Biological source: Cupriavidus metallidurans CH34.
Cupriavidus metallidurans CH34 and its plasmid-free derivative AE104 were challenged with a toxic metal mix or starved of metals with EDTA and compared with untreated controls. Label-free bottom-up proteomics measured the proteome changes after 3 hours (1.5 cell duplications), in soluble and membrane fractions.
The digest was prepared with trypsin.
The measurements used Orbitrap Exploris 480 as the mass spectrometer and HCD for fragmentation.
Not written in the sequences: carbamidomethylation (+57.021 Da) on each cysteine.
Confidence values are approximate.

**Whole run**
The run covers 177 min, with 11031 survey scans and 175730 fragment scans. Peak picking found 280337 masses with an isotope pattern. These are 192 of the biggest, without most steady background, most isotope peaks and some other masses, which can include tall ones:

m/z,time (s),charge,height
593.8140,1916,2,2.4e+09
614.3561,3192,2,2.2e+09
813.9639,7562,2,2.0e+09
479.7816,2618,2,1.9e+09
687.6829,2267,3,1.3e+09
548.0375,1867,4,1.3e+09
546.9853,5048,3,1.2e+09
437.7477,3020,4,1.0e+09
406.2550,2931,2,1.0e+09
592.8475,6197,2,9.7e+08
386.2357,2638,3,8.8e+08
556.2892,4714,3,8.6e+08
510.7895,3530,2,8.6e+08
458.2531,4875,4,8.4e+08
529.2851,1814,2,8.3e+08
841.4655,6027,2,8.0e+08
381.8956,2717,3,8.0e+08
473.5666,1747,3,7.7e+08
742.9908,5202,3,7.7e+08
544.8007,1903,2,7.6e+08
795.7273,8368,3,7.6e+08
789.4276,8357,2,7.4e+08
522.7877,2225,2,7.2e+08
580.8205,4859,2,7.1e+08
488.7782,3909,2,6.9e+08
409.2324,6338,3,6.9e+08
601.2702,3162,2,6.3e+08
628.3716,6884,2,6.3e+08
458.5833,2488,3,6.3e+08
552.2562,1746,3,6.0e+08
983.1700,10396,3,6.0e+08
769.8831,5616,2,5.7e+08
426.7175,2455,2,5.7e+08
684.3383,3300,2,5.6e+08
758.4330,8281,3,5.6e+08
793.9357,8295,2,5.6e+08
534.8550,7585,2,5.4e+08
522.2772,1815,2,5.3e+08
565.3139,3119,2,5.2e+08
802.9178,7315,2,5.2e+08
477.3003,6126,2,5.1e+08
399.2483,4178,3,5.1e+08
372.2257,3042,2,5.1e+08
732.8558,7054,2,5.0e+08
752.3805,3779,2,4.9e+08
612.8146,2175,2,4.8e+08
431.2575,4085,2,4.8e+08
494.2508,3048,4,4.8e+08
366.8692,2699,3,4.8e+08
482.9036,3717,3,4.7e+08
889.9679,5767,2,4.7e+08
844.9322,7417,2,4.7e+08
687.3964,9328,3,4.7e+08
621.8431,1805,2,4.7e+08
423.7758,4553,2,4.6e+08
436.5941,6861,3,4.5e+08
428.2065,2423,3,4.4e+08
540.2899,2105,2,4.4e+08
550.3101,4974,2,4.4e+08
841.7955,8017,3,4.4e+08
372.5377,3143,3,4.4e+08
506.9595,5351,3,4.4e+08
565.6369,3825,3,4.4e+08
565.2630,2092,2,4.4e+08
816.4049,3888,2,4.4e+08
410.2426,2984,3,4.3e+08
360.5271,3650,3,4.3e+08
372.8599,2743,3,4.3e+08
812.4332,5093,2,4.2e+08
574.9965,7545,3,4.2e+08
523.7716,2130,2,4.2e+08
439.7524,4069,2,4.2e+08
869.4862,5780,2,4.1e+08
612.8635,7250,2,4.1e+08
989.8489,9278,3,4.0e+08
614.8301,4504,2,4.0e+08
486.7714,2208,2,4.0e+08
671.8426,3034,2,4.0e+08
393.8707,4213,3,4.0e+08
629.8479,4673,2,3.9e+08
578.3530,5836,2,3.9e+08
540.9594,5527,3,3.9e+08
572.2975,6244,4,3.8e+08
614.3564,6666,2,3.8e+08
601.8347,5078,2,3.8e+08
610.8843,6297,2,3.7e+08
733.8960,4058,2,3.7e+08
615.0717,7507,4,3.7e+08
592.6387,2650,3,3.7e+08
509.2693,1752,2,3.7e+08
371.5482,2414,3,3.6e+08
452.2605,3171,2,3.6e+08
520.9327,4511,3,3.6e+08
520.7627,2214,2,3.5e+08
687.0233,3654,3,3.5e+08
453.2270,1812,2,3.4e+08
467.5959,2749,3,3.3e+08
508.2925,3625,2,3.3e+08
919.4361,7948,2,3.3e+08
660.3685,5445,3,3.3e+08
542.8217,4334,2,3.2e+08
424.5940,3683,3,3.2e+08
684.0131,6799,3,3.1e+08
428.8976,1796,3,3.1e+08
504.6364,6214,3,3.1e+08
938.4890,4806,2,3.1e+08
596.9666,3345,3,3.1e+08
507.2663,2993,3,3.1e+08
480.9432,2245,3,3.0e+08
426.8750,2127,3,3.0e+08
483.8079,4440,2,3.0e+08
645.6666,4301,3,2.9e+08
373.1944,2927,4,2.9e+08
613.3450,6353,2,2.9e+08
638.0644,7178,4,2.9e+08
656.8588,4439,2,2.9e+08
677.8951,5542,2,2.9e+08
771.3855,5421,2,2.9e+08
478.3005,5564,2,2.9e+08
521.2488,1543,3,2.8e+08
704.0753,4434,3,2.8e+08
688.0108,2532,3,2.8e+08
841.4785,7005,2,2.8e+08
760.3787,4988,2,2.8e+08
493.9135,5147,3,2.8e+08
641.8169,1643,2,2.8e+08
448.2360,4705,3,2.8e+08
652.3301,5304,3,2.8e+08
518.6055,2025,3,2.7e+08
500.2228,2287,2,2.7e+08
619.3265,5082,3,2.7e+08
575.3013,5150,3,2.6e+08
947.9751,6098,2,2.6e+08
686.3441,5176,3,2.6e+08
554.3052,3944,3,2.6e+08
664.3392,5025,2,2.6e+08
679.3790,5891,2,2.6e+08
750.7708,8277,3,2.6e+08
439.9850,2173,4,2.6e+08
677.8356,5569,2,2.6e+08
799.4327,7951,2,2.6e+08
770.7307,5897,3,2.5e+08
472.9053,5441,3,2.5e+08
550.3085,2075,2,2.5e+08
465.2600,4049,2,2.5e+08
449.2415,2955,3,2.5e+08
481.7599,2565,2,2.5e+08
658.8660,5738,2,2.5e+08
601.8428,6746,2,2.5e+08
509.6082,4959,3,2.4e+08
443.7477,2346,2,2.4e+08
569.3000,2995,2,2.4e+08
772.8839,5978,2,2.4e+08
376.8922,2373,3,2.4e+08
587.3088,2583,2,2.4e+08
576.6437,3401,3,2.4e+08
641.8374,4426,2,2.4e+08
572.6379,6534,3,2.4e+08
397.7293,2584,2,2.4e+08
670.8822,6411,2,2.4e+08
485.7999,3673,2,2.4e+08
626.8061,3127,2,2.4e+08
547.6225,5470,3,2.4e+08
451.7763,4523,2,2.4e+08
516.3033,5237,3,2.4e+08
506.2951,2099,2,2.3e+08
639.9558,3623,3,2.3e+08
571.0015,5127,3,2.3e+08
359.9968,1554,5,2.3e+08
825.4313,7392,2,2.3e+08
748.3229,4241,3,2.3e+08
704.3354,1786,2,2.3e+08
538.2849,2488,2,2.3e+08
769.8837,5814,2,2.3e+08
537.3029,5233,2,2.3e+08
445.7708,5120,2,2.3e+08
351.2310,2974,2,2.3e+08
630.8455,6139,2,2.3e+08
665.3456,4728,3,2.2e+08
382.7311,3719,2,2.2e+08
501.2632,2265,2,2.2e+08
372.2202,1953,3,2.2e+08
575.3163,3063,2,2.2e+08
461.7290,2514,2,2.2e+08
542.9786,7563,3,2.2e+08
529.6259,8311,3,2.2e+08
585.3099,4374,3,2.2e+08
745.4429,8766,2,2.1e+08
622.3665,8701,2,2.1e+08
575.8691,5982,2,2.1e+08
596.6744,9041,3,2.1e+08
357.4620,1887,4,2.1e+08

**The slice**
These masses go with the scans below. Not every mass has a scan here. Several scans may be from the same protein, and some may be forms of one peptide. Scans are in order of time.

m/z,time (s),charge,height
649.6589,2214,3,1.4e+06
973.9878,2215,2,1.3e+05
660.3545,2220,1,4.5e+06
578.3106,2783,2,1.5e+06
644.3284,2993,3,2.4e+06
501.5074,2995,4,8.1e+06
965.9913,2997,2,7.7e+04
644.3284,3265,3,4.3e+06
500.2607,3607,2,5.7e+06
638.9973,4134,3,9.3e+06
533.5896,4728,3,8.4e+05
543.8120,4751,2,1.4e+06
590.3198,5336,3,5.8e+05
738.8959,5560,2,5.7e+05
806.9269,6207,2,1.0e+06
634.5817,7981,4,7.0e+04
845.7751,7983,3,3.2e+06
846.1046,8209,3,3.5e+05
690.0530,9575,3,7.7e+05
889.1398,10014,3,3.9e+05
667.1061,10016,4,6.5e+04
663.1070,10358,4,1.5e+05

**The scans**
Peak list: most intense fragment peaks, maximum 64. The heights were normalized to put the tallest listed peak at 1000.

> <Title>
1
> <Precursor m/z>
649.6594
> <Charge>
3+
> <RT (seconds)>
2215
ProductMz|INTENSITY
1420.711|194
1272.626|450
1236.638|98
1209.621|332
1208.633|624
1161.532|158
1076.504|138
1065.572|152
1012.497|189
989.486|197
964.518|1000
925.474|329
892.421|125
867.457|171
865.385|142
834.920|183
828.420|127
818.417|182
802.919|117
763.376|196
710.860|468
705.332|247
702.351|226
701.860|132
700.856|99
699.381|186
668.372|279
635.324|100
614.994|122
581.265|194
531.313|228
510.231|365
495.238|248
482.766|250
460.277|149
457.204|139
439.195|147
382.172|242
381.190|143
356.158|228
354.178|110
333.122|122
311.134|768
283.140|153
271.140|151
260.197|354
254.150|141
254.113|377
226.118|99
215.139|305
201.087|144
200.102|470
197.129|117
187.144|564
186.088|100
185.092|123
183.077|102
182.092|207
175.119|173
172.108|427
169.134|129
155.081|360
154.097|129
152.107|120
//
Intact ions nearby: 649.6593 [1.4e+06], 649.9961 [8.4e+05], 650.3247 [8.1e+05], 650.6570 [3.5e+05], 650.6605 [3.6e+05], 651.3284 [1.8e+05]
Peak labels:
  1208.633 y11-CH4SO
  187.144 a2
  1272.626 y11
  925.474 y8-CH4SO
  215.139 b2
  495.238 y8++
  763.376 y6
  699.381 y6-CH4SO
  175.119 y1
  254.150 b3-H2O
  1076.504 y9
  828.420 y7-CH4SO
  892.421 y7
  197.129 b2-H2O
  635.324 y5
  700.856 y12++
ID: LTGAGM(+15.99)KPVSPEQM(+15.99)ELAR (0.99)

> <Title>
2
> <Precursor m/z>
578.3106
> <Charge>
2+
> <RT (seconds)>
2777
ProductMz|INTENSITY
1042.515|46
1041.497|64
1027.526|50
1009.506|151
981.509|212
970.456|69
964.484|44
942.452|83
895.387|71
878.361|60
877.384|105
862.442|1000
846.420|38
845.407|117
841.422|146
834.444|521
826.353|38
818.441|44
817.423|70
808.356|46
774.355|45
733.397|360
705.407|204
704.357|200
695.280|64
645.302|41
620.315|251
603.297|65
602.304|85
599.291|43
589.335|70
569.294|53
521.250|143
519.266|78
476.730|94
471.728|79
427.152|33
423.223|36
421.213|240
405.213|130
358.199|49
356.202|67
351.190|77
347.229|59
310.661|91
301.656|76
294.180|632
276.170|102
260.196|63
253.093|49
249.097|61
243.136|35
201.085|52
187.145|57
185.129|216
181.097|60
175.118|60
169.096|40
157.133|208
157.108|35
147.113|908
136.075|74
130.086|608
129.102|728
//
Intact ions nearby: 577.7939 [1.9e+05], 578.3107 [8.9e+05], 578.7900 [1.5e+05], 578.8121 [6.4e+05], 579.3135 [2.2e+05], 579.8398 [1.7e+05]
Peak labels:
  862.442 b7
  147.113 y1
  129.102 y1-H2O
  294.180 y2
  130.086 y1-NH3
  834.444 a7
  733.397 b6
  620.315 b5
  981.509 y8-H2O
  705.407 a6
  1009.506 b8
  405.213 y3-H2O
  845.407 b7-NH3
  276.170 y2-H2O
  310.661 b5++
  602.304 b5-H2O
  519.266 b4
  301.656 b5-H2O++
  136.075 imm(Y)
  356.202 b3
  358.199 b6-H2O++
  423.223 y3
  243.136 LE internal
ID: RAQYTLEFK (0.99)

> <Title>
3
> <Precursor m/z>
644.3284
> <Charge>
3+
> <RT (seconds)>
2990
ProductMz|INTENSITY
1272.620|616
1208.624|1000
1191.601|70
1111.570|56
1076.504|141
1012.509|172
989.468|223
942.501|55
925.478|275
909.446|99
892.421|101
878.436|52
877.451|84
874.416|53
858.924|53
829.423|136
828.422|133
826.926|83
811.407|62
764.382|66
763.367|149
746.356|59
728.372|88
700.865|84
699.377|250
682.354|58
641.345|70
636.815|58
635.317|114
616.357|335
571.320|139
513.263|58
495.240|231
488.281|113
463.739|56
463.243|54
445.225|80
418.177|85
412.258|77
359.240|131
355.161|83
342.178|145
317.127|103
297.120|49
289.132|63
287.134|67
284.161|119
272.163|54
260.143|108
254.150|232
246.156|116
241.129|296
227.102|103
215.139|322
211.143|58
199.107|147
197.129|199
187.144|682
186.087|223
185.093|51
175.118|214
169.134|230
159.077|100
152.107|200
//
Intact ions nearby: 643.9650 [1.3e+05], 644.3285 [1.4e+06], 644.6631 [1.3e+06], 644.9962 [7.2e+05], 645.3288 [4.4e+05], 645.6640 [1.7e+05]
Against scan 1, the neutral mass is about 15.99 Da lighter. Shared peaks include that scan's y1, y5, y6, y7, y8++, y9, y11 and y12++.
Peak labels:
  1208.624 y11-CH4SO
  187.144 a2
  1272.620 y11
  215.139 b2
  925.478 b10-NH3
  699.377 y6-CH4SO
  254.150 b3-H2O
  495.240 y8++
  989.468 y8
  186.087 GAG internal
  175.118 y1
  197.129 b2-H2O
  1012.509 y9-CH4SO
  763.367 y6
  199.107 PE-CO internal
  1076.504 y9
  571.320 y5-CH4SO
  829.423 y7-CH4SO isotope
  828.422 y7-CH4SO
  359.240 y3
  284.161 PVS internal
  246.156 y2
  635.317 y5
  488.281 y4
  260.143 MK internal
  317.127 GAGM internal
  227.102 PE internal
  892.421 y7
  159.077 TG internal
  909.446 y17++
  700.865 y12++
  877.451 y17-CH4SO++
  355.161 PEQ internal
  826.926 y16-CH4SO++
  412.258 KPVS internal
  641.345 b7-H2O
  287.134 TGAG internal
  746.356 y6-NH3
  636.815 y11++
  1111.570 y10-CH4SO
  942.501 b10
  272.163 b3
  463.243 b10-NH3++
  874.416 y7-H2O
  858.924 y16++
  185.093 SP internal
ID: LTGAGMKPVSPEQM(+15.99)ELAR (0.99)

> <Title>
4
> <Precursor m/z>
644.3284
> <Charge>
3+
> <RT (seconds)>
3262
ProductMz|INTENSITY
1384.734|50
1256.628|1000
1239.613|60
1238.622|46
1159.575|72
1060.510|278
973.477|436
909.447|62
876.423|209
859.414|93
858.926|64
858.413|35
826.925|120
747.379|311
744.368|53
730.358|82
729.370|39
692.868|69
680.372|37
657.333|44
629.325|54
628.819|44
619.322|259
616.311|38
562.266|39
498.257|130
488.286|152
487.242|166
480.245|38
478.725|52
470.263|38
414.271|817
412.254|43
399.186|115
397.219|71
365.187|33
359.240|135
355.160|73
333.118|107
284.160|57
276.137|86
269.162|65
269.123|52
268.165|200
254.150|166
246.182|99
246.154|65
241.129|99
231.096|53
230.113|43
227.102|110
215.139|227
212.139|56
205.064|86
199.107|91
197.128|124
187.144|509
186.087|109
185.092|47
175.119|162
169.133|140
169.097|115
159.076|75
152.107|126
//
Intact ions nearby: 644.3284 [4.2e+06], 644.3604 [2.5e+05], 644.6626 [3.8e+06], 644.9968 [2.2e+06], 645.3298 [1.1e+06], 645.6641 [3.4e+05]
Same precursor as scan 3, but 5 min later. A modification may sit on another residue here, which would move the fragments between the two sites. Recurring here: scan 3's b2, y1, y2, y3, y4, y16++ and y17++.
Peak labels:
  1256.628 y11
  187.144 a2
  973.477 y8
  747.379 y6
  1060.510 y9
  619.322 y5
  215.139 b2
  876.423 y7
  487.242 y8++
  254.150 b3-H2O
  175.119 y1
  488.286 y4
  359.240 y3
  197.128 b2-H2O
  826.925 y16-CH4SO++
  227.102 PE internal
  186.087 GAG internal
  199.107 PE-CO internal
  205.064 GM(+15.99) internal
  276.137 M(+15.99)K internal
  730.358 y6-NH3
  159.076 TG internal
  355.160 PEQ internal
  1159.575 y10
  692.868 y12++
  246.154 y2
  858.926 y16++
  909.447 y17++
  1239.613 y11-NH3
  284.160 PVS internal
  629.325 y11++ isotope
  478.725 y8-NH3++
  1384.734 y12
  185.092 SP internal
  1238.622 y11-H2O
  657.333 b7-H2O
  628.819 y11++
  412.254 KPVS internal
  230.113 TGA internal
  729.370 y6-H2O
  858.413 y7-H2O
  365.187 y6-H2O++
ID: LTGAGM(+15.99)KPVSPEQMELAR (0.99)

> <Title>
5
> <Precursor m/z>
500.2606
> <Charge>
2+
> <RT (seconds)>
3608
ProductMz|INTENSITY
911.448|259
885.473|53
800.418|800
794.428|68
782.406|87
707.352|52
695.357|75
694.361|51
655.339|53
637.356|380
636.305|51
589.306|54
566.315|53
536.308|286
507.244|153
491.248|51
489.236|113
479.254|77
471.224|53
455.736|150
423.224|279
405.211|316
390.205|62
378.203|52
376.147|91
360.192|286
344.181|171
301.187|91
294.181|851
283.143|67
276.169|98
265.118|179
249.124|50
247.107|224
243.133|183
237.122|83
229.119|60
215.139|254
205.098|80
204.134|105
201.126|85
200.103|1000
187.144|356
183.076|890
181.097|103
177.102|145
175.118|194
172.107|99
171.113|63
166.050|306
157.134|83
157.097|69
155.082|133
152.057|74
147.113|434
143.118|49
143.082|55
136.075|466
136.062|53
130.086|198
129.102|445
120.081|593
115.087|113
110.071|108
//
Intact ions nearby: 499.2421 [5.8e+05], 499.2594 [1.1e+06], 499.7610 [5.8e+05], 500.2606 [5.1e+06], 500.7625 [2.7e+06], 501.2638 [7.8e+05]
Relative to scan 2, this peptide measures about 156.10 Da lighter. The peaks in common include that scan's y1, y2 and y3. Moved by the same mass: scan 2's b3 to 200.103 (b2 here).
Peak labels:
  200.103 b2
  183.076 b2-NH3
  294.181 y2
  800.418 y6
  120.081 imm(F)
  136.075 imm(Y)
  129.102 y1-H2O
  147.113 y1
  637.356 y5
  187.144 TL-CO internal
  405.211 y3-H2O
  360.192 YTL-H2O internal
  536.308 y4
  423.224 y3
  911.448 y7-NH3
  215.139 TL internal
  247.107 YT-H2O internal
  130.086 y1-NH3
  243.133 LE internal
  265.118 YT internal
  344.181 TLE internal
  507.244 YTLE internal
  455.736 y7-H2O++
  172.107 a2
  276.169 y2-H2O
  782.406 y6-H2O
  237.122 YT-CO internal
  390.205 LEF internal
  378.203 YTL internal
  491.248 TLEF internal
ID: AQYTLEFK (0.99)

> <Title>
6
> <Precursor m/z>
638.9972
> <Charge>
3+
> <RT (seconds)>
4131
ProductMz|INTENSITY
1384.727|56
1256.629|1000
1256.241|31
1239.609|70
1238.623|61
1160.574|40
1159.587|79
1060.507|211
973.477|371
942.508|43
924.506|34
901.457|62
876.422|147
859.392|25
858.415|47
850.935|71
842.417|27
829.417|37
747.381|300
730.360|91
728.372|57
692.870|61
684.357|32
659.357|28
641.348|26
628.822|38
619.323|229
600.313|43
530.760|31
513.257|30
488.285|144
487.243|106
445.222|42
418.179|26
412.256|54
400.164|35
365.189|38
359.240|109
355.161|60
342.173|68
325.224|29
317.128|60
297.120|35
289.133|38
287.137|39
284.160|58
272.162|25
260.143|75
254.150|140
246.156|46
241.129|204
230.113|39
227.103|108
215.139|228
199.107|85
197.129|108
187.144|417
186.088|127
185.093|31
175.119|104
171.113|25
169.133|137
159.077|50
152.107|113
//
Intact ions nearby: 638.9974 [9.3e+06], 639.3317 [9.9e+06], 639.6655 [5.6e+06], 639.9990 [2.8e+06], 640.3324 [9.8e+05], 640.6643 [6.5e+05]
Relative to scan 3, the neutral mass is about 15.99 Da lighter. Shared peaks include that scan's b2, b3, b10, y1, y2, y3 and y4. Moved by the same mass, divided by the ion's charge: scan 3's y5 to 619.323, y6 to 747.381, y7 to 876.422, y8 to 973.477, y8++ to 487.243.
Peak labels:
  1256.629 y11
  187.144 a2
  973.477 y8
  747.381 y6
  619.323 y5
  215.139 b2
  1060.507 y9
  876.422 y7
  488.285 y4
  254.150 b3-H2O
  186.088 GAG internal
  359.240 y3
  227.103 PE internal
  197.129 b2-H2O
  487.243 y8++
  175.119 y1
  730.360 y6-NH3
  199.107 PE-CO internal
  1159.587 y10
  260.143 MK internal
  850.935 y16++
  1239.609 y11-NH3
  901.457 y17++
  1238.623 y11-H2O
  692.870 y12++
  355.161 PEQ internal
  317.128 GAGM internal
  284.160 PVS internal
  1384.727 y12
  412.256 KPVS internal
  159.077 TG internal
  858.415 y7-H2O
  246.156 y2
  942.508 b10
  230.113 TGA internal
  287.137 TGAG internal
  365.189 y6-H2O++
  628.822 y11++
  924.506 b10-H2O
  684.357 y12-NH3++
  185.093 SP internal
  530.760 y9++
  513.257 b6-H2O
  325.224 KPV internal
  659.357 b7
  842.417 y16-NH3++
  641.348 b7-H2O
  272.162 b3
  859.392 y7-NH3
ID: LTGAGMKPVSPEQMELAR (0.99)

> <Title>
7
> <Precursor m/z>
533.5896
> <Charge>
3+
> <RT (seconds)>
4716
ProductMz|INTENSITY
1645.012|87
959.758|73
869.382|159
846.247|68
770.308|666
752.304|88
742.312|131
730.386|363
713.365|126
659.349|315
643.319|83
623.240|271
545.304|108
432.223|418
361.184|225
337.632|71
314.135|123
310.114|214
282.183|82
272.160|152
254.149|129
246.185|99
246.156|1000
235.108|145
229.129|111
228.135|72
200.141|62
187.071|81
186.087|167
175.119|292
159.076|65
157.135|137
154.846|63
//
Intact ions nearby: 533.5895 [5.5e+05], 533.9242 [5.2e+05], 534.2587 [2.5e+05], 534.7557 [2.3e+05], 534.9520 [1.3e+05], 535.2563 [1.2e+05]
Peak labels:
  246.156 y2
  770.308 b7
  432.223 y4
  730.386 y7
  659.349 y6
  175.119 y1
  623.240 b6
  361.184 y3
  310.114 b3
  186.087 AN internal
  869.382 b8
  742.312 a7
  713.365 y7-NH3
  314.135 PTD internal
  229.129 y2-NH3
  545.304 y5
  752.304 b7-H2O
  187.071 AD internal
  228.135 NL internal
  159.076 AD-CO internal
  200.141 NL-CO internal
ID: DGHPTDFVANLADAR (0.99)

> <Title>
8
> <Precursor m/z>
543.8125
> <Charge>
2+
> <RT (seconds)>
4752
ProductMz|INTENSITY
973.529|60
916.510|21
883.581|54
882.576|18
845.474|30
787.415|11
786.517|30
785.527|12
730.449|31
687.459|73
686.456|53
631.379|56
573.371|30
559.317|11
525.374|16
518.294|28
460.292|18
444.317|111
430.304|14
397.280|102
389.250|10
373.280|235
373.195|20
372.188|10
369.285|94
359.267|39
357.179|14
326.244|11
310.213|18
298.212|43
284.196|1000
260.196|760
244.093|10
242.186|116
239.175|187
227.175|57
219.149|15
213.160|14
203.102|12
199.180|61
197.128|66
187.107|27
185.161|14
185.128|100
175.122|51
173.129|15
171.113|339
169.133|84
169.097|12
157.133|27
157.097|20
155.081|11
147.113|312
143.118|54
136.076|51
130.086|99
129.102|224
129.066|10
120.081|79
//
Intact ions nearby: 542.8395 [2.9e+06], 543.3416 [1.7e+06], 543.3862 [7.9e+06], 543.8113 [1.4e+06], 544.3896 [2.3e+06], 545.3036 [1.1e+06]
Peak labels:
  171.113 b2
  973.529 y9
  631.379 y5
  143.118 a2
  175.122 y1
  730.449 y6
  845.474 y7
  518.294 y4
  916.510 y8
  357.179 b4
  389.250 y3
ID: LGADVIETLR (0.90)
Probably mixed in: TTPVIILTAR/2 at m/z 542.84, with b2 203.102, y4 460.292, y5 573.371, y6 686.456, y7 785.527, y8 882.576

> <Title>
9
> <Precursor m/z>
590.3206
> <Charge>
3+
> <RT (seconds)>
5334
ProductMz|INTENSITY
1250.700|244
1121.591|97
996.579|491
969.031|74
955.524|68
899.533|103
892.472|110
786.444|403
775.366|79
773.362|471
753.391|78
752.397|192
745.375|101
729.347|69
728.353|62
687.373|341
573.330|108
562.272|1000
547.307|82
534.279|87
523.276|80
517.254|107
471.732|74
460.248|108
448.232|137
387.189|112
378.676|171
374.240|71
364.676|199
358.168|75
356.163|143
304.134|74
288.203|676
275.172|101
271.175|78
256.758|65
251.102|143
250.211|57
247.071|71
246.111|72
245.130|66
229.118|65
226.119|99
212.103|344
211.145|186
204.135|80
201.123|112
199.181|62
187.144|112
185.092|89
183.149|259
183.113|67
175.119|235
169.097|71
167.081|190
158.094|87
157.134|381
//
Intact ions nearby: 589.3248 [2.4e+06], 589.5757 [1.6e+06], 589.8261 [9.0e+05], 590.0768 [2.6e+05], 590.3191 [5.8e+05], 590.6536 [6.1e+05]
Peak labels:
  562.272 b5
  288.203 y2
  996.579 y9
  773.362 b7
  786.444 y7
  212.103 NP internal
  687.373 y6
  183.149 PL-CO internal
  175.119 y1
  211.145 PL internal
  378.676 b7-NH3++
  448.232 b4
  387.189 b7++
  201.123 DL-CO internal
  460.248 y4
  573.330 y5
  899.533 y8
  745.375 a7
  534.279 a5
  158.094 y1-NH3
  547.307 y10-NH3++
  271.175 y2-NH3
  229.118 DL internal
ID: RYAGNPNPLVNLGDLR (0.99)

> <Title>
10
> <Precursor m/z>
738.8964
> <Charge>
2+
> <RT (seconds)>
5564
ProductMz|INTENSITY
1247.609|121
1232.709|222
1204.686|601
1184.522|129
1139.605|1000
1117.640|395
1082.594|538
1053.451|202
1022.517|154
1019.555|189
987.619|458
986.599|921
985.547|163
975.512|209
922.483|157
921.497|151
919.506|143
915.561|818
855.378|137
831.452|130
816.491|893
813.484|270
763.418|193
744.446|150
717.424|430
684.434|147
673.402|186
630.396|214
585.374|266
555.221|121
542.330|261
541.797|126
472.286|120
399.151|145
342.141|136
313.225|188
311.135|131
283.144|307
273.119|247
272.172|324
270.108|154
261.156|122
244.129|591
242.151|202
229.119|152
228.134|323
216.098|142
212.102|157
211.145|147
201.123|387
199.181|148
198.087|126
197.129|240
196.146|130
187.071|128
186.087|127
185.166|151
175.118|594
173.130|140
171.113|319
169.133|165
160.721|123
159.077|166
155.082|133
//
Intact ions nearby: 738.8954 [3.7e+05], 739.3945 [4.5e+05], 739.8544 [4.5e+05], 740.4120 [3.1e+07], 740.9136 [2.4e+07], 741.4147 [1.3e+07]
Peak labels:
  986.599 y10
  816.491 y8
  915.561 y9
  175.118 y1
  717.424 y7
  1117.640 y11
  542.330 y5-NH3
  273.119 b3
  630.396 y6
  342.141 b4-H2O
ID: SGQSMAVVSATLGIR (0.99)

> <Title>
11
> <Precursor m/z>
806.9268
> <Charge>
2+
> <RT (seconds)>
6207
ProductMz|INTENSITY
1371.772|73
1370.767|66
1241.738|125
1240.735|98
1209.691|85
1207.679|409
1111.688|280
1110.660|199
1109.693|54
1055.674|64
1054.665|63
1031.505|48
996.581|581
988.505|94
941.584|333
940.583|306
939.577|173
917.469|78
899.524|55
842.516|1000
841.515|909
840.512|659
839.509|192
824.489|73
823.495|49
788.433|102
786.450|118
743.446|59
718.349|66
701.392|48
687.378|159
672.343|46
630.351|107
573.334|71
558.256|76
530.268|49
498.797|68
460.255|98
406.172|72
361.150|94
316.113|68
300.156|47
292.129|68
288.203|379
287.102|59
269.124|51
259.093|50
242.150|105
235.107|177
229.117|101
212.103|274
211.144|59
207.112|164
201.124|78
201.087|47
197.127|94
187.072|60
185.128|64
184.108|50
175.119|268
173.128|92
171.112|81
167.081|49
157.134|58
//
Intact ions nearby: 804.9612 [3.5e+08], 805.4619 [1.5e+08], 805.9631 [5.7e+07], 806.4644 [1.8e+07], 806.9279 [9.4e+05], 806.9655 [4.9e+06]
Compared with scan 9, this peptide measures about 156.10 Da lighter. Shared peaks include that scan's y1, y2, y4, y5, y6, y7, y8 and y9. Shifted by that mass: that scan's b4 to 292.129 (b3 here), b5 to 406.172 (b4 here).
Peak labels:
  996.581 y9
  1207.679 y11
  288.203 y2
  175.119 y1
  235.107 b2
  207.112 a2
  687.378 y6
  786.450 y7
  460.255 y4
  406.172 b4
  573.334 y5
  292.129 b3
  498.797 y9++
  899.524 y8
  269.124 GNP internal
ID: YAGNPNPLVNLGDLR (0.99)

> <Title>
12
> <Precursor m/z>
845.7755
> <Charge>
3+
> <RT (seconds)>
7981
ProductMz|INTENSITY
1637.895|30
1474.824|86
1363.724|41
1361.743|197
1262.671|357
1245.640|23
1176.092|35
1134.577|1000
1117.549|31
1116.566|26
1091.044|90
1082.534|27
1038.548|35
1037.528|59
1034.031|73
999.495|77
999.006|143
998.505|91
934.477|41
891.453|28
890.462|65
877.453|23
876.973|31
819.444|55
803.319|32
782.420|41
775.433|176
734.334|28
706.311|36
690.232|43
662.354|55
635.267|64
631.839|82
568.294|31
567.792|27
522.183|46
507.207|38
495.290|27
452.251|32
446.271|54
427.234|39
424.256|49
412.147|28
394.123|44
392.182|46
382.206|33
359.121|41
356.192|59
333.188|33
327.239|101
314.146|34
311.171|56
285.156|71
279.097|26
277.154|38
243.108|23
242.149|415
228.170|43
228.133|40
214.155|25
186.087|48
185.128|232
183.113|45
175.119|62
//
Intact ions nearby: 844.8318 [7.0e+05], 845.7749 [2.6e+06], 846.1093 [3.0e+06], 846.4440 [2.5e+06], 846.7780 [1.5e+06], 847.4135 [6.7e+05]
Peak labels:
  1134.577 y10
  242.149 b3
  1262.671 y11
  185.128 b2
  1361.743 y12
  775.433 y7
  999.006 y18++ isotope
  998.505 y18++
  1091.044 y20++
  1474.824 y13
  631.839 y11++
  1034.031 y19++
  285.156 GLN internal
  890.462 y8
  175.119 y1
  1037.528 y9
  356.192 AGLN internal
  819.444 y14++
  662.354 y6
  446.271 y4
  186.087 NA internal
  392.182 DYL internal
  394.123 DDY internal
  228.170 VK internal
  359.121 GADD internal
  934.477 y16++
  228.133 LN internal
  277.154 YL internal
  507.207 DDYL internal
  1176.092 y22++
  314.146 NAGA internal
  333.188 y3
  452.251 b5-NH3
  568.294 y10++ isotope
  1117.549 y10-NH3
  876.973 y15++
  1637.895 y14
  1082.534 y20-NH3++
  567.792 y10++
  1116.566 y10-H2O
  279.097 DY internal
  214.155 a3
  243.108 NAG internal
  1245.640 y11-NH3
ID: IAGLNAGADDYLVKPFDLSELSAR (0.99)

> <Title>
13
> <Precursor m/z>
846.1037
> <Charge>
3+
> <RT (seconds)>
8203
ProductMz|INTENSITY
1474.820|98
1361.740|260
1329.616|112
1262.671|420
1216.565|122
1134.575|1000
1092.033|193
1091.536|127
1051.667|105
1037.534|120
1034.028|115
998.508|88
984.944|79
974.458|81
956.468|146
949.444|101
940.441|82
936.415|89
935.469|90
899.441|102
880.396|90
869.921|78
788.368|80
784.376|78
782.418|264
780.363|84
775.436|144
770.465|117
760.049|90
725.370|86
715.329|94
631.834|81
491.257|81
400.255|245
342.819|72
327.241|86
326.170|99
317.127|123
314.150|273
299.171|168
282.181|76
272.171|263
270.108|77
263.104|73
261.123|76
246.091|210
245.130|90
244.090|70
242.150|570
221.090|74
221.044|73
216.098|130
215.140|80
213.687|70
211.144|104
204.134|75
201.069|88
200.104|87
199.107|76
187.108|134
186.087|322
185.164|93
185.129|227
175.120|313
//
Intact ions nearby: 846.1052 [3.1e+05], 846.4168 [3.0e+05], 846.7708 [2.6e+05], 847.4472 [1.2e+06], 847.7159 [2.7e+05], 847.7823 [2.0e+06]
Relative to scan 12, the neutral mass is about 0.98 Da heavier. Recurring here: that scan's y9, y10, y11, y11++, y12, y13, y18++ and y19++. Moved by the same mass, divided by the ion's charge: that scan's y20++ to 1091.536.
Peak labels:
  1134.575 y10
  242.150 b3
  1262.671 y11
  175.120 y1
  1361.740 y12
  185.129 b2
  1092.033 y20++ isotope
  775.436 y7
  1091.536 y20++
  1037.534 y9
  1034.028 y19++
  1474.820 y13
  998.508 y18++
  200.104 AGA internal
  631.834 y11++
  784.376 b9
ID: IAGLN(+0.98)AGADDYLVKPFDLSELSAR (0.90)

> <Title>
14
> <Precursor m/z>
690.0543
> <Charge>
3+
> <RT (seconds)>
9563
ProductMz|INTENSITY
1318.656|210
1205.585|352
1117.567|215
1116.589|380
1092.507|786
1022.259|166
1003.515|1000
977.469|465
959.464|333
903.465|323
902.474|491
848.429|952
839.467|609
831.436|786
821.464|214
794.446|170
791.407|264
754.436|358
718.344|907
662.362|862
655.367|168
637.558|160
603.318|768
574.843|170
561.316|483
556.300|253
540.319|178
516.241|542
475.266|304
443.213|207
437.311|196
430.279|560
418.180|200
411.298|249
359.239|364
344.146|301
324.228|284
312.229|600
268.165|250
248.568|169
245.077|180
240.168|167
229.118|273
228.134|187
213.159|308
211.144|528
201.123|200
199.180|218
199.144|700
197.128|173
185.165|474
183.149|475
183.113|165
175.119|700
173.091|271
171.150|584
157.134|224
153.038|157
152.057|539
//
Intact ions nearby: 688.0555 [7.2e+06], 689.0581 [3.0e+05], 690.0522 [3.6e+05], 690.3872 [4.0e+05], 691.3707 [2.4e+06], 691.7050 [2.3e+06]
Peak labels:
  1003.515 y9
  718.344 y6
  831.436 y7
  603.318 y5
  175.119 y1
  839.467 b9
  516.241 b6
  902.474 y8
  1116.589 y10
  475.266 y4
  324.228 PII internal
  821.464 b9-H2O
  437.311 PIII internal
ID: ASGSNVPIIILTALDQVSNR (0.99)

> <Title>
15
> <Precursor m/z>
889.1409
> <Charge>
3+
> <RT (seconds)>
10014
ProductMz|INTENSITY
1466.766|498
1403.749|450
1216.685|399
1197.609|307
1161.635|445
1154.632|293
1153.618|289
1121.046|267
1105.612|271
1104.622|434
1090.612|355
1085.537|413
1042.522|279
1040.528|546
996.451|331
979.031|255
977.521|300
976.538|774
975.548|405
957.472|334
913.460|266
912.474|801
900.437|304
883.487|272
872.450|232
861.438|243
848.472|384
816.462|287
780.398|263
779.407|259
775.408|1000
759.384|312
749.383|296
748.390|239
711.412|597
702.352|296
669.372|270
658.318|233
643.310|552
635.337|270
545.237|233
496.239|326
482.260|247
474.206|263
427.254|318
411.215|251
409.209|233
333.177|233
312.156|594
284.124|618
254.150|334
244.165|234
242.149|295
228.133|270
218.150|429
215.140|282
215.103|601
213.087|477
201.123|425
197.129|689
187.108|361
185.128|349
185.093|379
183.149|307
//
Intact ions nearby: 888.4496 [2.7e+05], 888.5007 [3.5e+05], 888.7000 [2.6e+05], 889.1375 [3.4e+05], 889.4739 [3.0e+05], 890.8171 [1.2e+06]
Peak labels:
  775.408 y7
  912.474 y8
  976.538 y9-CH4SO
  215.103 b2
  711.412 y7-CH4SO
  1040.528 y9
  1466.766 y13
  975.548 y17++
  848.472 y8-CH4SO
  187.108 a2
  427.254 ALLE internal
  1153.618 y10
  669.372 y12++
  482.260 b5-H2O
ID: VDLTASEWALLEALIQHPGM(+15.99)IVSR (0.90)

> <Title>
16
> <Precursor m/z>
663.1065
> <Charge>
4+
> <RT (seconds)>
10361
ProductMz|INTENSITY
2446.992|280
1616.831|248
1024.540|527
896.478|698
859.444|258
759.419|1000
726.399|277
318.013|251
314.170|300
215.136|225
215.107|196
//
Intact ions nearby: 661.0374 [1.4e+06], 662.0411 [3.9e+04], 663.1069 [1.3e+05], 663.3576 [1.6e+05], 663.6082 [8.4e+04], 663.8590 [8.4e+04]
Against scan 15, this peptide measures about 16.00 Da lighter. Recurring here: that scan's b2. Moved by the same mass: scan 15's y7 to 759.419, y8 to 896.478, y9 to 1024.540.
Peak labels:
  759.419 y7
  896.478 y8
  1024.540 y9
  314.170 LEA internal
  215.107 b2
ID: VDLTASEWALLEALIQHPGMIVSR (0.60)

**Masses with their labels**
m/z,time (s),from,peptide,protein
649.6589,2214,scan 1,LTGAGM(+15.99)KPVSPEQM(+15.99)ELAR,tnpA
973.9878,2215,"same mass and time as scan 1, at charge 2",LTGAGM(+15.99)KPVSPEQM(+15.99)ELAR,tnpA
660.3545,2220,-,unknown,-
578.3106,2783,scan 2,RAQYTLEFK,tnpA
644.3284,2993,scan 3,LTGAGMKPVSPEQM(+15.99)ELAR,tnpA
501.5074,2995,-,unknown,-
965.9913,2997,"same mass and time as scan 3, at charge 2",LTGAGMKPVSPEQM(+15.99)ELAR,tnpA
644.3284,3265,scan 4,LTGAGM(+15.99)KPVSPEQMELAR,tnpA
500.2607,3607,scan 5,AQYTLEFK,tnpA
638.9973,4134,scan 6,LTGAGMKPVSPEQMELAR,tnpA
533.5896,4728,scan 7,DGHPTDFVANLADAR,"Two component transcriptional regulator, winged helix family ygiX (Q1LC75)"
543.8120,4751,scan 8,LGADVIETLR,"Two component transcriptional regulator, winged helix family ygiX (Q1LC75)"
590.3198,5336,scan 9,RYAGNPNPLVNLGDLR,"Two component transcriptional regulator, winged helix family ygiX (Q1LC75)"
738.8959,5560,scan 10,SGQSMAVVSATLGIR,tnpA
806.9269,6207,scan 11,YAGNPNPLVNLGDLR,"Two component transcriptional regulator, winged helix family ygiX (Q1LC75)"
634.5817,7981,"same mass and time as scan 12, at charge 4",IAGLNAGADDYLVKPFDLSELSAR,"Two component transcriptional regulator, winged helix family ygiX (Q1LC75)"
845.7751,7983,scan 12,IAGLNAGADDYLVKPFDLSELSAR,"Two component transcriptional regulator, winged helix family ygiX (Q1LC75)"
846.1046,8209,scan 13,IAGLN(+0.98)AGADDYLVKPFDLSELSAR,"Two component transcriptional regulator, winged helix family ygiX (Q1LC75)"
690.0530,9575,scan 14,ASGSNVPIIILTALDQVSNR,"Two component transcriptional regulator, winged helix family ygiX (Q1LC75)"
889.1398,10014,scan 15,VDLTASEWALLEALIQHPGM(+15.99)IVSR,"Two component transcriptional regulator, winged helix family ygiX (Q1LC75)"
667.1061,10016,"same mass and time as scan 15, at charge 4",VDLTASEWALLEALIQHPGM(+15.99)IVSR,"Two component transcriptional regulator, winged helix family ygiX (Q1LC75)"
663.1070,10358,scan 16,VDLTASEWALLEALIQHPGMIVSR (uncertain),"Two component transcriptional regulator, winged helix family ygiX (Q1LC75), if the peptide is right"

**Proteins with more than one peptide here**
- Scans 1, 2, 3, 4, 5, 6 and 10: 4 peptides of OrfA protein (tnpA, Q58AB8). These scans cover residues 7-15, 24-38 and 54-71 of its 98 residues.
- Scans 7, 8, 9, 11, 12, 13, 14 and 15: 7 peptides of Two component transcriptional regulator, winged helix family ygiX (Rmet_5392, Q1LC75). These scans cover residues 23-37, 68-111, 118-133, 148-171 and 201-210 of its 219 residues. Scan 16 may belong here too.